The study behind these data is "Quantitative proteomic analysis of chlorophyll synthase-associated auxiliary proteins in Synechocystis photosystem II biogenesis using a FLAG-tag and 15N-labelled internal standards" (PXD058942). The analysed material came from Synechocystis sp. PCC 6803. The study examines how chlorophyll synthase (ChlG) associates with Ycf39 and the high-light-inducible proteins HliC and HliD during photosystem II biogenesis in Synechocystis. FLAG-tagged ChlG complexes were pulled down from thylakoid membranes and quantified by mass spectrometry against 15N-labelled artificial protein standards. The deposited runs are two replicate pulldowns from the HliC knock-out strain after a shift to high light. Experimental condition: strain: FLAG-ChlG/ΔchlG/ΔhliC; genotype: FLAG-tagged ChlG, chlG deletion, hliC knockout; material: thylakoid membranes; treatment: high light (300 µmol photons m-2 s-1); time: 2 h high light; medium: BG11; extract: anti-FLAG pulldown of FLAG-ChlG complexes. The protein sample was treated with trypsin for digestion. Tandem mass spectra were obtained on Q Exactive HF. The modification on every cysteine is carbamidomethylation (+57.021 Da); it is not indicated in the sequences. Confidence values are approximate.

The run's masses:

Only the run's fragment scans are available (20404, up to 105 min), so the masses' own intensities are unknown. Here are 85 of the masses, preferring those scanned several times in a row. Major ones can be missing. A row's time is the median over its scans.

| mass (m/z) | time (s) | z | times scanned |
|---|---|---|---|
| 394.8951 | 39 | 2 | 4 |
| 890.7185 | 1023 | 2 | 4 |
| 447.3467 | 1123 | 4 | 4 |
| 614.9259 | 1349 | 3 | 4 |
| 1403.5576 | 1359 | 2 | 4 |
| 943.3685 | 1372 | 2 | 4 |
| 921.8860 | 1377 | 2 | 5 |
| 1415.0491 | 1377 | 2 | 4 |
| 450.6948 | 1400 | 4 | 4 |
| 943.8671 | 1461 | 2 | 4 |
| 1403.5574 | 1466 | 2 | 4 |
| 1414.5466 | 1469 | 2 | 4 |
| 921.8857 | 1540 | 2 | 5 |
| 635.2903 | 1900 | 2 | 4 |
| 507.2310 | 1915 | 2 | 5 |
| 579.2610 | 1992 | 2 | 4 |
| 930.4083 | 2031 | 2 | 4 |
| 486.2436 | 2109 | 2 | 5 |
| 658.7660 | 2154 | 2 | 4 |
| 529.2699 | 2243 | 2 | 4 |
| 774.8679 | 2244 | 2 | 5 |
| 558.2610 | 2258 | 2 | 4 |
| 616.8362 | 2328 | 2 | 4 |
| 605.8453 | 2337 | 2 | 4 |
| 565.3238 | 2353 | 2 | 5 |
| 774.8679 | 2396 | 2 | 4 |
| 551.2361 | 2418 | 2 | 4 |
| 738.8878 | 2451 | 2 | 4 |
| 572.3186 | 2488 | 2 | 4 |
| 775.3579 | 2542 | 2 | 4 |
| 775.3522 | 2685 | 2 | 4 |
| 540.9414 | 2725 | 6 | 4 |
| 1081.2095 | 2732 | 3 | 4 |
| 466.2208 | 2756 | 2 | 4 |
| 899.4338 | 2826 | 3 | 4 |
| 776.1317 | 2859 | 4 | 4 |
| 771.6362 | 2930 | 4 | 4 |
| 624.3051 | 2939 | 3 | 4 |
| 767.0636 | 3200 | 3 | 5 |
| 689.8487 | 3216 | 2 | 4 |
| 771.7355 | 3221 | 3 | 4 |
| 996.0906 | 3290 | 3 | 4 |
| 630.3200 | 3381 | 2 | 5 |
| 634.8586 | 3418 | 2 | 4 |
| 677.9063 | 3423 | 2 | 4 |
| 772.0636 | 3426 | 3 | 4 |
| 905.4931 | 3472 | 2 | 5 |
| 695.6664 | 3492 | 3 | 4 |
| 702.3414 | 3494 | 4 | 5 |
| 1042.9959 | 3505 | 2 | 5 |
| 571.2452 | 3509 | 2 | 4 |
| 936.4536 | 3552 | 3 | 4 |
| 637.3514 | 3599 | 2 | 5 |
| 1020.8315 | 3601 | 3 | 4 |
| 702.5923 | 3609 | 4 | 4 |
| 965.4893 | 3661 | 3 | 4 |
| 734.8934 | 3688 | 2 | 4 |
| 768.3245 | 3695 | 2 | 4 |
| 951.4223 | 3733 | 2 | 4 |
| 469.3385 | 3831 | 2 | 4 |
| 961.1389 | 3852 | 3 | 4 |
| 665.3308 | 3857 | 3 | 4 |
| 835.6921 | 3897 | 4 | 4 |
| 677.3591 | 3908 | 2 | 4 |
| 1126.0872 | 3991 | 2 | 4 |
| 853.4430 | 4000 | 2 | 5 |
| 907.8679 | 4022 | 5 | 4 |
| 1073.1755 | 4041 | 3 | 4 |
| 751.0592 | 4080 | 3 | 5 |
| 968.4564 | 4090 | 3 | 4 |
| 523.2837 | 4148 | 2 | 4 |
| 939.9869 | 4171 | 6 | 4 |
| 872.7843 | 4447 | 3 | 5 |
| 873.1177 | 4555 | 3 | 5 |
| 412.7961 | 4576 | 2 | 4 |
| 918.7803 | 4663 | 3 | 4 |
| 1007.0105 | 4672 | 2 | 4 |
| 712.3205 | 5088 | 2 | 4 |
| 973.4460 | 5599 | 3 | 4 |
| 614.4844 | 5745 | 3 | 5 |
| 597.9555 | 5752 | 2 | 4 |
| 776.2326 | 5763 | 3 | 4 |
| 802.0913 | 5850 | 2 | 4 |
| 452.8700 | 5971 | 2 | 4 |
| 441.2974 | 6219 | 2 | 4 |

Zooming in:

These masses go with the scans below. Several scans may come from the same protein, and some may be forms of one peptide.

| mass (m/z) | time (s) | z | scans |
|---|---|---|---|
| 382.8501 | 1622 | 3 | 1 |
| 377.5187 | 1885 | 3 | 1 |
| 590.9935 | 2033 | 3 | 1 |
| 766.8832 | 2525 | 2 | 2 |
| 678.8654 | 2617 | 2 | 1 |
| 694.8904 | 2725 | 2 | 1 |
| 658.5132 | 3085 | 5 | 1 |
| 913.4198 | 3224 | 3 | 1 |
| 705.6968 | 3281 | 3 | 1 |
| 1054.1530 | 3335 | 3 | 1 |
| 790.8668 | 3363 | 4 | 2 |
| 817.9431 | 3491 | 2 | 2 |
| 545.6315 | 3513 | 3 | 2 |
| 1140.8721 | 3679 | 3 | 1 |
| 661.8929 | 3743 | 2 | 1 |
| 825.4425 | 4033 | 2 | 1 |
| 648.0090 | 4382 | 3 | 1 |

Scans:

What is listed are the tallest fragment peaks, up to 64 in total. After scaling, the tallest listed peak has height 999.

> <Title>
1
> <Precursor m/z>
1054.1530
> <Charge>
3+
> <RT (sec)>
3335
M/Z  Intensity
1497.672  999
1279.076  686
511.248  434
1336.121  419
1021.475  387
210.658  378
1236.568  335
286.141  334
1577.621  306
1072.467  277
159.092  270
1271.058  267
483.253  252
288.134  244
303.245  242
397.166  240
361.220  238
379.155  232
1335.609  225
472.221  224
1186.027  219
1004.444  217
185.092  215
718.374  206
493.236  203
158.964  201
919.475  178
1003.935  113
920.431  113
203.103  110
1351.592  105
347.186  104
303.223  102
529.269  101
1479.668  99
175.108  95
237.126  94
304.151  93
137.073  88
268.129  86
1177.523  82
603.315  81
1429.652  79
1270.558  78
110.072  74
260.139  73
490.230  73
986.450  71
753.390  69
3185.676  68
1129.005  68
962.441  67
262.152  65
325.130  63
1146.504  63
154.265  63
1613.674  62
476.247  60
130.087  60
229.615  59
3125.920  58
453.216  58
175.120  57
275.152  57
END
Peak identities: 175.120 is y1 +R, 262.152 is y2 +S, 361.220 is y3 +V, 476.247 is y4 +D, 718.374 is y6 +LE, 920.431 is y8 +SD, 1021.475 is y9 +T, 511.248 is y9(2+), 1236.568 is y11 +SQ, 1351.592 is y12 +D, 1613.674 is y14 +DF, 1003.935 is y18(2+), 1072.467 is y19(2+) +H, 1129.005 is y20(2+) +L, 1186.027 is y21(2+) +N, 1279.076 is y22(2+) +W, 1335.609 is y23(2+) +I, 986.450 is y25(3+) +TW, 203.103 is b2 +TT, 304.151 is b3 +T, 490.230 is b4 +W, 603.315 is b5 +I, 962.441 is b16(2+), 1004.444 is y9-NH3, 1177.523 is y21-NH3(2+), 1270.558 is y22-NH3(2+), 185.092 is b2-H2O, 286.141 is b3-H2O, 472.221 is b4-H2O, 175.108 is a2, 260.139 is internal-TW-CO, 288.134 is internal-TW, 110.072 is imm H, 159.092 is imm W, 1271.058 is y22-NH3(2+) iso1, 1336.121 is y23(2+) iso1
Best hit: TTTWIWNLHANAHDFDSQTSDLEDVSR at M+1, confident
Source protein: Photosystem I P700 chlorophyll a apoprotein A1 (psaA, P29254)

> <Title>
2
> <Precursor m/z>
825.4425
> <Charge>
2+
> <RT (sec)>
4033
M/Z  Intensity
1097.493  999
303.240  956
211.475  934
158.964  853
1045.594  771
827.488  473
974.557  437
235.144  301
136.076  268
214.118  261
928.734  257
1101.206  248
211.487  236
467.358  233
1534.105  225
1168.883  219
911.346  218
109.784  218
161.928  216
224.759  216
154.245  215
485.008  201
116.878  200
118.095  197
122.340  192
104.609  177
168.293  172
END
Peak identities: 827.488 is y7, 974.557 is y8 +F, 1045.594 is y9 +A, 235.144 is a2, 136.076 is imm Y
Best hit: VYENVAFPDLELLK, possible
Source protein: PilJ protein (pilJ, P73173), if the peptide is right

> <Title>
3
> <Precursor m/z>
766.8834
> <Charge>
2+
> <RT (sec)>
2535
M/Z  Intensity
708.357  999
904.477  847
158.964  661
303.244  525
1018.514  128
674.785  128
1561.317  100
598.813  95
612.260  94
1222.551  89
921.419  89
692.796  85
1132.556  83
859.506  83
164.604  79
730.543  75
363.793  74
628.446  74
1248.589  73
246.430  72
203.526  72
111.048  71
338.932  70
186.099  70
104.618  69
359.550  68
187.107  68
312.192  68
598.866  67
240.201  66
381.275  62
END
Peak identities: 708.357 is y6, 904.477 is y8 +PV, 1018.514 is y9 +N, 1132.556 is y10 +N, 187.107 is b2 +VS, 612.260 is b6-NH3
Best hit: VSVDNNPVPTSFEK, probable
Source protein: Photosystem I P700 chlorophyll a apoprotein A1 (psaA, P29254)

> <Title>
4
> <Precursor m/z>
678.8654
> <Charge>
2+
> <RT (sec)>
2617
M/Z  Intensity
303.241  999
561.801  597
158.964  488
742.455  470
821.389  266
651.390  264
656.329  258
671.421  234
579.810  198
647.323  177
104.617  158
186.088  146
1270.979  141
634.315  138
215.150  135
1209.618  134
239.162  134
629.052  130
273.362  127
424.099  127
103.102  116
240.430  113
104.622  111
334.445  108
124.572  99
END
Peak identities: 671.421 is y6, 742.455 is y7 +A, 186.088 is b2 +GQ
Best hit: GQSDNLAIIQAAR, probable
Source protein: PilJ protein (pilJ, P73173)

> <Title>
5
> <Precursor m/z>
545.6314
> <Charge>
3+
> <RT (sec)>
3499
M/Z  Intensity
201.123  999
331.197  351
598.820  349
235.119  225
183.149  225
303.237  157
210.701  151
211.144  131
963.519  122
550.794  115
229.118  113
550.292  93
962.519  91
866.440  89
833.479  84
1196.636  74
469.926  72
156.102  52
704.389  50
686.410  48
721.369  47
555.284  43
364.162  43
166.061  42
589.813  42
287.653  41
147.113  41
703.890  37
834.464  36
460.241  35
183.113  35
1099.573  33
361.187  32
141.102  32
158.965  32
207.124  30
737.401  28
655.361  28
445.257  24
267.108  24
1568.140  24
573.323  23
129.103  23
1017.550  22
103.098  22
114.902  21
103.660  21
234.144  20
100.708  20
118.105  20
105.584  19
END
Peak identities: 147.113 is y1 +K, 234.144 is y2 +S, 331.197 is y3 +P, 460.241 is y4 +E, 573.323 is y5 +L, 686.410 is y6 +I, 833.479 is y7 +F, 962.519 is y8 +E, 1099.573 is y9 +H, 550.292 is y9(2+), 1196.636 is y10 +P, 598.820 is y10(2+), 655.361 is y11(2+) +L, 703.890 is y12(2+) +P, 229.118 is b2 +DI, 129.103 is y1-H2O, 589.813 is y10-H2O(2+), 201.123 is a2, 183.149 is internal-IP-CO, 207.124 is internal-PH-CO, 211.144 is internal-IP, 235.119 is internal-PH, 267.108 is internal-HE, 364.162 is internal-PHE, 445.257 is internal-PLPH, 721.369 is internal-PLPHEF, 737.401 is internal-PHEFIL, 550.794 is y9(2+) iso1, 704.389 is y12(2+) iso1
Best hit: DIPLPHEFILEPSK, confident
Source protein: Photosystem I P700 chlorophyll a apoprotein A1 (psaA, P29254)

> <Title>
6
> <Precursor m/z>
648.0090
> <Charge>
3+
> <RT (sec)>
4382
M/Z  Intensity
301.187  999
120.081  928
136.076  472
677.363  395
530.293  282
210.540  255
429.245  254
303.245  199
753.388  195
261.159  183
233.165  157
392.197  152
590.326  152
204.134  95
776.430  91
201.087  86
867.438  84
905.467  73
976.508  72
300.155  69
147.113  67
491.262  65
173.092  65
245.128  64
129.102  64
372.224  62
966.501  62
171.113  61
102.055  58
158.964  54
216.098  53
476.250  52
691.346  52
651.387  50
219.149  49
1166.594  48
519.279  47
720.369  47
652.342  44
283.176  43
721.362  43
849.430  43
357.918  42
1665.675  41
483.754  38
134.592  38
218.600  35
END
Peak identities: 147.113 is y1 +K, 204.134 is y2 +G, 301.187 is y3 +P, 372.224 is y4 +A, 429.245 is y5 +G, 530.293 is y6 +T, 677.363 is y7 +F, 776.430 is y8 +V, 905.467 is y9 +E, 976.508 is y10 +A, 261.159 is b2 +FL, 476.250 is b4 +SQ, 720.369 is b6 +PF, 867.438 is b7 +F, 966.501 is b8 +V, 1166.594 is b10 +AE, 129.102 is y1-H2O, 283.176 is y3-H2O, 849.430 is b7-H2O, 233.165 is a2, 171.113 is internal-VA, 173.092 is internal-AE-CO, 201.087 is internal-AE, 216.098 is internal-SQ, 245.128 is internal-PF, 300.155 is internal-VAE, 392.197 is internal-PFF, 491.262 is internal-PFFV, 691.346 is internal-PFFVAE, 102.055 is imm E, 120.081 is imm F
Best hit: FLSQPFFVAEVFTGAPGK, confident
Source protein: ATP synthase subunit beta (atpD, P26527)

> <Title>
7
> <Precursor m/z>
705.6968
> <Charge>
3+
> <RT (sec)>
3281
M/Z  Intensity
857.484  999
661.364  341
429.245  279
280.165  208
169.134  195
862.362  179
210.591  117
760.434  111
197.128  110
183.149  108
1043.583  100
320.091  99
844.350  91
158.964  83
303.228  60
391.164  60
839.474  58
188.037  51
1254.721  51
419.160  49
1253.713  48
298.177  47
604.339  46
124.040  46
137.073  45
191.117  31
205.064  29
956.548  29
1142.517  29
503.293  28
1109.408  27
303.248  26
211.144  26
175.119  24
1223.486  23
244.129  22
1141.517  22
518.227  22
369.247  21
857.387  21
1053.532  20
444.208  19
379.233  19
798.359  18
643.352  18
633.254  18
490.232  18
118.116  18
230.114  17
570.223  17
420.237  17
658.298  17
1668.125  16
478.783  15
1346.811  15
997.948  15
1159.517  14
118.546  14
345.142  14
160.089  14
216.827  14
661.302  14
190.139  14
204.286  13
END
Peak identities: 175.119 is y1 +R, 503.293 is y5, 604.339 is y6 +T, 661.364 is y7 +G, 760.434 is y8 +V, 857.484 is y9 +P, 429.245 is y9(2+), 956.548 is y10 +V, 478.783 is y10(2+), 1043.583 is y11 +S, 1253.713 is y13 +PI, 205.064 is b2 +GM(ox), 320.091 is b3 +D, 419.160 is b4 +V, 518.227 is b5 +V, 633.254 is b6 +D, 862.362 is b9 +TGA, 1159.517 is b12 +PIS, 643.352 is y7-H2O, 839.474 is y9-H2O, 420.237 is y9-H2O(2+), 798.359 is b9-CH4SO, 844.350 is b9-H2O, 1141.517 is b12-H2O, 391.164 is a4, 490.232 is a5, 169.134 is internal-VP-CO, 183.149 is internal-PI-CO, 197.128 is internal-VP, 211.144 is internal-PI, 230.114 is internal-TGA, 280.165 is internal-PIS-H2O, 298.177 is internal-PIS, 345.142 is internal-DTGA, 1142.517 is b12-H2O iso1, 1254.721 is y13 iso1
Best hit: GM(ox)DVVDTGAPISVPVGTGTLGR, confident
Source protein: ATP synthase subunit beta (atpD, P26527)

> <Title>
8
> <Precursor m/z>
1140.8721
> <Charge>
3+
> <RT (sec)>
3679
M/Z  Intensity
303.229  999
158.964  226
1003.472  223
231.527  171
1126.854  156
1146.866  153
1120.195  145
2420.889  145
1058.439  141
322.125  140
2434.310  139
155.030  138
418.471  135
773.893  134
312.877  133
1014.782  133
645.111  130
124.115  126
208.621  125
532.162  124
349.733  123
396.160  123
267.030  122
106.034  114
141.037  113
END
Peak identities: 1003.472 is y9, 773.893 is y14(2+)
Best hit: QVVDTATEVSGQAQEDSQEITSLSDNALEQAR at M+1, possible
Source protein: PilJ protein (pilJ, P73173), if the peptide is right

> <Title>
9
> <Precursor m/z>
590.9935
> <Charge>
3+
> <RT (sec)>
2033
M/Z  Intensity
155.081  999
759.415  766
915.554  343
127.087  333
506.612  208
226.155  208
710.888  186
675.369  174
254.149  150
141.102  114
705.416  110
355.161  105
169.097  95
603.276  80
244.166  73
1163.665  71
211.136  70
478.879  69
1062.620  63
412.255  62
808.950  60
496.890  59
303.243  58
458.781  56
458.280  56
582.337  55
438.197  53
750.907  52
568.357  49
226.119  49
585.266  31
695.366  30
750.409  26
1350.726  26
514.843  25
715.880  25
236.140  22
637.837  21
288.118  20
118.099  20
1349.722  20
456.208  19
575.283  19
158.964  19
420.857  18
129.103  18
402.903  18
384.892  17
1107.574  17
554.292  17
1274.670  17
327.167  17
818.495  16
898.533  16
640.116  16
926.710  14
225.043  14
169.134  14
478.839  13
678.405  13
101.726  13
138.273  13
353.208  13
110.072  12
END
Peak identities: 244.166 is y2 +PK, 412.255 is y4 +PA, 568.357 is y5 +R, 705.416 is y6 +H, 353.208 is y6(2+), 818.495 is y7 +I, 915.554 is y8 +P, 458.280 is y8(2+), 1062.620 is y9 +F, 1163.665 is y10 +T, 582.337 is y10(2+), 1349.722 is y12 +GE, 675.369 is y12(2+), 710.888 is y13(2+) +A, 759.415 is y14(2+) +P, 506.612 is y14(3+), 808.950 is y15(2+) +V, 155.081 is b2 +GP, 254.149 is b3 +V, 129.103 is y1-H2O, 898.533 is y8-NH3, 750.409 is y14-H2O(2+), 750.907 is y14-NH3(2+), 236.140 is b3-H2O, 127.087 is a2, 226.155 is a3, 141.102 is internal-PA-CO, 169.097 is internal-PA, 226.119 is internal-PAG, 288.118 is internal-GET, 355.161 is internal-PAGE, 456.208 is internal-PAGET, 603.276 is internal-PAGETF, 110.072 is imm H, 458.781 is y8(2+) iso1, 1350.726 is y12 iso1
Best hit: GPVPAGETFPIHRPAPK, confident
Source protein: ATP synthase subunit beta (atpD, P26527)

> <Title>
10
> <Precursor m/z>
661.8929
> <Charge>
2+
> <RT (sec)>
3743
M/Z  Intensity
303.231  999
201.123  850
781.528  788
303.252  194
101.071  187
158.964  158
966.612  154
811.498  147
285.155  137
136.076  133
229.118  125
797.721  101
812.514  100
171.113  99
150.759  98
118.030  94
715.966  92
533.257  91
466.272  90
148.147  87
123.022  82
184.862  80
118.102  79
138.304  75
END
Peak identities: 781.528 is y7, 966.612 is y9 +GQ, 229.118 is b2 +DI, 201.123 is a2, 101.071 is imm Q
Best hit: DIQGQPLALLVR, probable
Source protein: PilJ protein (pilJ, P73173)

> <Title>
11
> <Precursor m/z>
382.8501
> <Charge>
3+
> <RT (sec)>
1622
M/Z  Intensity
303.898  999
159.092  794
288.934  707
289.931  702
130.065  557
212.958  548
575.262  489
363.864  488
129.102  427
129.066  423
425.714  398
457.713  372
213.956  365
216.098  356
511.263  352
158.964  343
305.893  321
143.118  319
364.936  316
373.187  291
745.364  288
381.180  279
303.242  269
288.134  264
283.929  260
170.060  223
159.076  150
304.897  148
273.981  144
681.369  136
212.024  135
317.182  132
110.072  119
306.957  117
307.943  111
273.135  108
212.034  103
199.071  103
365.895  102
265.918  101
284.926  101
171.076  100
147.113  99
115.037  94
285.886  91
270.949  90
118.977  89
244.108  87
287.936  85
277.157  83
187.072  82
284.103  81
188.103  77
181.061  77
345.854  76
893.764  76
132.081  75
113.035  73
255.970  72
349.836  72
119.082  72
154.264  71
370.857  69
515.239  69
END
Peak identities: 147.113 is y1 +K, 381.180 is y3 +SM(ox), 575.262 is y5 +GH, 288.134 is y5(2+), 745.364 is y7 +GI, 373.187 is y7(2+), 216.098 is b2 +TN, 129.102 is y1-H2O, 317.182 is y3-CH4SO, 511.263 is y5-CH4SO, 681.369 is y7-CH4SO, 457.713 is y8-NH3(2+), 199.071 is b2-NH3, 188.103 is a2, 110.072 is imm H, 159.092 is imm W
Best hit: TNWGIGHSM(ox)K, confident
Source protein: Photosystem I P700 chlorophyll a apoprotein A1 (psaA, P29254)

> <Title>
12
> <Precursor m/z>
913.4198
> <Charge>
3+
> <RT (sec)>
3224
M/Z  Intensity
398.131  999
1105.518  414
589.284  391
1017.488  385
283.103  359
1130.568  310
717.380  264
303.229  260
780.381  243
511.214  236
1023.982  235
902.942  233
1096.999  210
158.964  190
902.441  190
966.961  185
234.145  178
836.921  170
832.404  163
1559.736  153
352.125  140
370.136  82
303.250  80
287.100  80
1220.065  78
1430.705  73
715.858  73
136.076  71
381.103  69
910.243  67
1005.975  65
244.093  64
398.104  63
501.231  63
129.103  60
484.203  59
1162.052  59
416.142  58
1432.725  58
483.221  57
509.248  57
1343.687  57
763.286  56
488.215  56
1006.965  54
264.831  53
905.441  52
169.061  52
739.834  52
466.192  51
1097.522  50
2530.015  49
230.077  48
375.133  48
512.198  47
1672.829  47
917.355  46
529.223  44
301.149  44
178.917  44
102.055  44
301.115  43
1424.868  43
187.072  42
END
Peak identities: 234.145 is y2 +SK, 589.284 is y5 +PEE, 717.380 is y6 +K, 832.404 is y7 +D, 1017.488 is y9 +NA, 509.248 is y9(2+), 1130.568 is y10 +I, 1343.687 is y12 +NV, 1430.705 is y13 +S, 715.858 is y13(2+), 1559.736 is y14 +E, 780.381 is y14(2+), 1672.829 is y15 +I, 836.921 is y15(2+), 902.441 is y16(2+) +M, 966.961 is y17(2+) +E, 1023.982 is y18(2+) +N, 1105.518 is y19(2+) +Y, 1162.052 is y20(2+) +L, 187.072 is b2 +EG, 301.115 is b3 +N, 416.142 is b4 +D, 529.223 is b5 +L, 129.103 is y1-H2O, 1096.999 is y19-NH3(2+), 169.061 is b2-H2O, 283.103 is b3-H2O, 398.131 is b4-H2O, 511.214 is b5-H2O, 512.198 is b5-NH3, 917.355 is b8-H2O, 102.055 is a1, 501.231 is a5, 230.077 is internal-ND, 244.093 is internal-NE, 287.100 is internal-GND, 301.149 is internal-SNV, 375.133 is internal-NEM, 488.215 is internal-NEMI, 136.076 is imm Y, 902.942 is y16(2+) iso1
Best hit: EGNDLYNEMIESNVINADKPEESK, confident
Source protein: ATP synthase subunit beta (atpD, P26527)

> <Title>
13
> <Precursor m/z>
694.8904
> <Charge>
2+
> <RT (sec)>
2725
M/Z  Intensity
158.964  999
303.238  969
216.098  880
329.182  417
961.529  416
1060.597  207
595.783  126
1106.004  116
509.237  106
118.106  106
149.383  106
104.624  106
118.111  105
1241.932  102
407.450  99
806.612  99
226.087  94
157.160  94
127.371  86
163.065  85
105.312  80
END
Peak identities: 961.529 is y9, 1060.597 is y10 +V, 216.098 is b2 +SQ, 329.182 is b3 +L
Best hit: SQLVSQSLQSLAK, probable
Source protein: PilJ protein (pilJ, P73173)

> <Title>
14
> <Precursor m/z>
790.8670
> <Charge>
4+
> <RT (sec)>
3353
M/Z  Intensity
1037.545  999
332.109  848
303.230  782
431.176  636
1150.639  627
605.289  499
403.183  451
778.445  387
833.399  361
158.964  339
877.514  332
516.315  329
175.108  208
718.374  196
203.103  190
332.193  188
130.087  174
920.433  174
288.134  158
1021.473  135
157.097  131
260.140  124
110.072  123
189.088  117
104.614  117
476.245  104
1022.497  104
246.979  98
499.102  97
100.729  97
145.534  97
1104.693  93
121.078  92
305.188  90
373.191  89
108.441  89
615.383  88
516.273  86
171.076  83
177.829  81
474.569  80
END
Peak identities: 476.245 is y4, 605.289 is y5 +E, 718.374 is y6 +L, 833.399 is y7 +D, 920.433 is y8 +S, 1021.473 is y9 +T, 203.103 is b2 +TT, 175.108 is a2, 110.072 is imm H
Best hit: TTTWIWNLHANAHDFDSQTSDLEDVSR at M+1, probable
Source protein: Photosystem I P700 chlorophyll a apoprotein A1 (psaA, P29254)

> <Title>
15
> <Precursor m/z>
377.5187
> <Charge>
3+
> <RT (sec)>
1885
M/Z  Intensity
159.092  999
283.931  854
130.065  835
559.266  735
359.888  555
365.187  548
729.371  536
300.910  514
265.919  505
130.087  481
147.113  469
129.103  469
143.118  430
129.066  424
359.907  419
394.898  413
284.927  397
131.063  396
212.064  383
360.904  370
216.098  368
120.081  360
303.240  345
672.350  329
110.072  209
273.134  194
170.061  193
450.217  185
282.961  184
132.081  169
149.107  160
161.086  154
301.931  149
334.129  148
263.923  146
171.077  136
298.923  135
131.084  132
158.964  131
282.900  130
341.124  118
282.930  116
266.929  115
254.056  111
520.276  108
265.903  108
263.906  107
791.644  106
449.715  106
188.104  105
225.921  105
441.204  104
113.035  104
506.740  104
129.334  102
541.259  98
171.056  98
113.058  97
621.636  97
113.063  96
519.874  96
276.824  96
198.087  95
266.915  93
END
Against scan 11, this peptide measures about 15.99 Da lighter. The peaks in common include that scan's b2 and y1. Shifted by that mass: that scan's y3 to 365.187, y5 to 559.266, y7 to 729.371.
Peak identities: 147.113 is y1 +K, 365.187 is y3 +SM, 559.266 is y5 +GH, 672.350 is y6 +I, 729.371 is y7 +G, 216.098 is b2 +TN, 129.103 is y1-H2O, 130.087 is y1-NH3, 541.259 is y5-H2O, 449.715 is y8-NH3(2+), 506.740 is y9-NH3(2+), 198.087 is b2-H2O, 188.104 is a2, 110.072 is imm H, 159.092 is imm W
Best hit: TNWGIGHSMK, confident
Source protein: Photosystem I P700 chlorophyll a apoprotein A1 (psaA, P29254)

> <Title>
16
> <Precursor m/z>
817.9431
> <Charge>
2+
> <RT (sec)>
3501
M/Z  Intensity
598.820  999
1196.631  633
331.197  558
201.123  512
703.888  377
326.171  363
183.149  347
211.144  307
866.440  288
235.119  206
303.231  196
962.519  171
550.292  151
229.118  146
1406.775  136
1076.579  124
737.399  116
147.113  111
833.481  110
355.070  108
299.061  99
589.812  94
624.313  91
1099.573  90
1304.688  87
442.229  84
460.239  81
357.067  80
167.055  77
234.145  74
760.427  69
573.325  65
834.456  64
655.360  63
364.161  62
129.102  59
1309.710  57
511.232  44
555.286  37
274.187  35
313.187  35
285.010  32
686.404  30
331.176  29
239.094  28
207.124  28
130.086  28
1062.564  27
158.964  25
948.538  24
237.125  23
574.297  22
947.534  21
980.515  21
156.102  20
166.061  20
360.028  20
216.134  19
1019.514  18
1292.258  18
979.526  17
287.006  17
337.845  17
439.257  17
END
Same neutral mass as scan 5, at another charge and at about the same time. Recurring here: that scan's y7, y8, y9, y9(2+), y10, y10(2+), y11(2+) and y12(2+).
Peak identities: 147.113 is y1 +K, 234.145 is y2 +S, 331.197 is y3 +P, 460.239 is y4 +E, 573.325 is y5 +L, 686.404 is y6 +I, 833.481 is y7 +F, 962.519 is y8 +E, 1099.573 is y9 +H, 550.292 is y9(2+), 1196.631 is y10 +P, 598.820 is y10(2+), 1309.710 is y11 +L, 655.360 is y11(2+), 1406.775 is y12 +P, 703.888 is y12(2+), 760.427 is y13(2+) +I, 229.118 is b2 +DI, 326.171 is b3 +P, 439.257 is b4 +L, 1062.564 is b9, 1304.688 is b11 +LE, 129.102 is y1-H2O, 130.086 is y1-NH3, 216.134 is y2-H2O, 313.187 is y3-H2O, 442.229 is y4-H2O, 589.812 is y10-H2O(2+), 201.123 is a2, 183.149 is internal-IP-CO, 207.124 is internal-PH-CO, 211.144 is internal-IP, 235.119 is internal-PH, 364.161 is internal-PHE, 511.232 is internal-PHEF, 574.297 is internal-PLPHE, 624.313 is internal-PHEFI, 737.399 is internal-PHEFIL
Best hit: DIPLPHEFILEPSK, confident
Source protein: Photosystem I P700 chlorophyll a apoprotein A1 (psaA, P29254)

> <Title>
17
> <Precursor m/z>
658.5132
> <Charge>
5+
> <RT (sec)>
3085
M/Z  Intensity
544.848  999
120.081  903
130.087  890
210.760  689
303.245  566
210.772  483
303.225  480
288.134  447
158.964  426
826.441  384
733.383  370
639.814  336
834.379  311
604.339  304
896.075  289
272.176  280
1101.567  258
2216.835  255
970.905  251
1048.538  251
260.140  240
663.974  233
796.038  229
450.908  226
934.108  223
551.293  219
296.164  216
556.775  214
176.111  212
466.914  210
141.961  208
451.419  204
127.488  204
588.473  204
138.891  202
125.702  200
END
Peak identities: 604.339 is y5, 733.383 is y6 +E, 1048.538 is y9 +SDL, 130.087 is y1-NH3, 120.081 is imm F
Best hit: TTTWIWNLHANAHDFDSQTSDLEDVSRK at M+1, possible
Source protein: Photosystem I P700 chlorophyll a apoprotein A1 (psaA, P29254), if the peptide is right

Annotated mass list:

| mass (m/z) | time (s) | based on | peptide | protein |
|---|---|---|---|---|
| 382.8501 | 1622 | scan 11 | TNWGIGHSM(ox)K | psaA |
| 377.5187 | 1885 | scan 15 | TNWGIGHSMK | psaA |
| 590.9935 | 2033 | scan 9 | GPVPAGETFPIHRPAPK | atpD |
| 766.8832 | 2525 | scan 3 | VSVDNNPVPTSFEK | psaA |
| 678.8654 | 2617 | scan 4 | GQSDNLAIIQAAR | pilJ |
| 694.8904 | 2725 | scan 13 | SQLVSQSLQSLAK | pilJ |
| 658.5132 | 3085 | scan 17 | TTTWIWNLHANAHDFDSQTSDLEDVSRK at M+1 (uncertain) | psaA, if the peptide is right |
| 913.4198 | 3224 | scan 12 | EGNDLYNEMIESNVINADKPEESK | atpD |
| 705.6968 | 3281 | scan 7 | GM(ox)DVVDTGAPISVPVGTGTLGR | atpD |
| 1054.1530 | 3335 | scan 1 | TTTWIWNLHANAHDFDSQTSDLEDVSR at M+1 | psaA |
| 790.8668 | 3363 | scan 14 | TTTWIWNLHANAHDFDSQTSDLEDVSR at M+1 | psaA |
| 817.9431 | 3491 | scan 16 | DIPLPHEFILEPSK | psaA |
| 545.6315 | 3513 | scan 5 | DIPLPHEFILEPSK | psaA |
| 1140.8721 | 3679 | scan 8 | QVVDTATEVSGQAQEDSQEITSLSDNALEQAR at M+1 (uncertain) | pilJ, if the peptide is right |
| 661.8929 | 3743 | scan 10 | DIQGQPLALLVR | pilJ |
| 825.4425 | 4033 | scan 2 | VYENVAFPDLELLK (uncertain) | pilJ, if the peptide is right |
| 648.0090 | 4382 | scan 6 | FLSQPFFVAEVFTGAPGK | atpD |

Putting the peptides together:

- Scans 1, 3, 5, 11, 14, 15 and 16: 4 peptides of Photosystem I P700 chlorophyll a apoprotein A1 (psaA, P29254). These scans cover residues 14-27, 44-70, 235-248 and 313-322 of its 751 residues. Scan 17 may belong here too.
- Scans 4, 10 and 13: 3 peptides of PilJ protein (pilJ, P73173). These scans cover residues 276-288, 502-513 and 926-938 of its 953 residues. Scans 2 and 8 may belong here too.
- Scans 6, 7, 9 and 12: 4 peptides of ATP synthase subunit beta (atpD, P26527). These scans cover residues 78-99, 112-128, 198-221 and 420-437 of its 483 residues.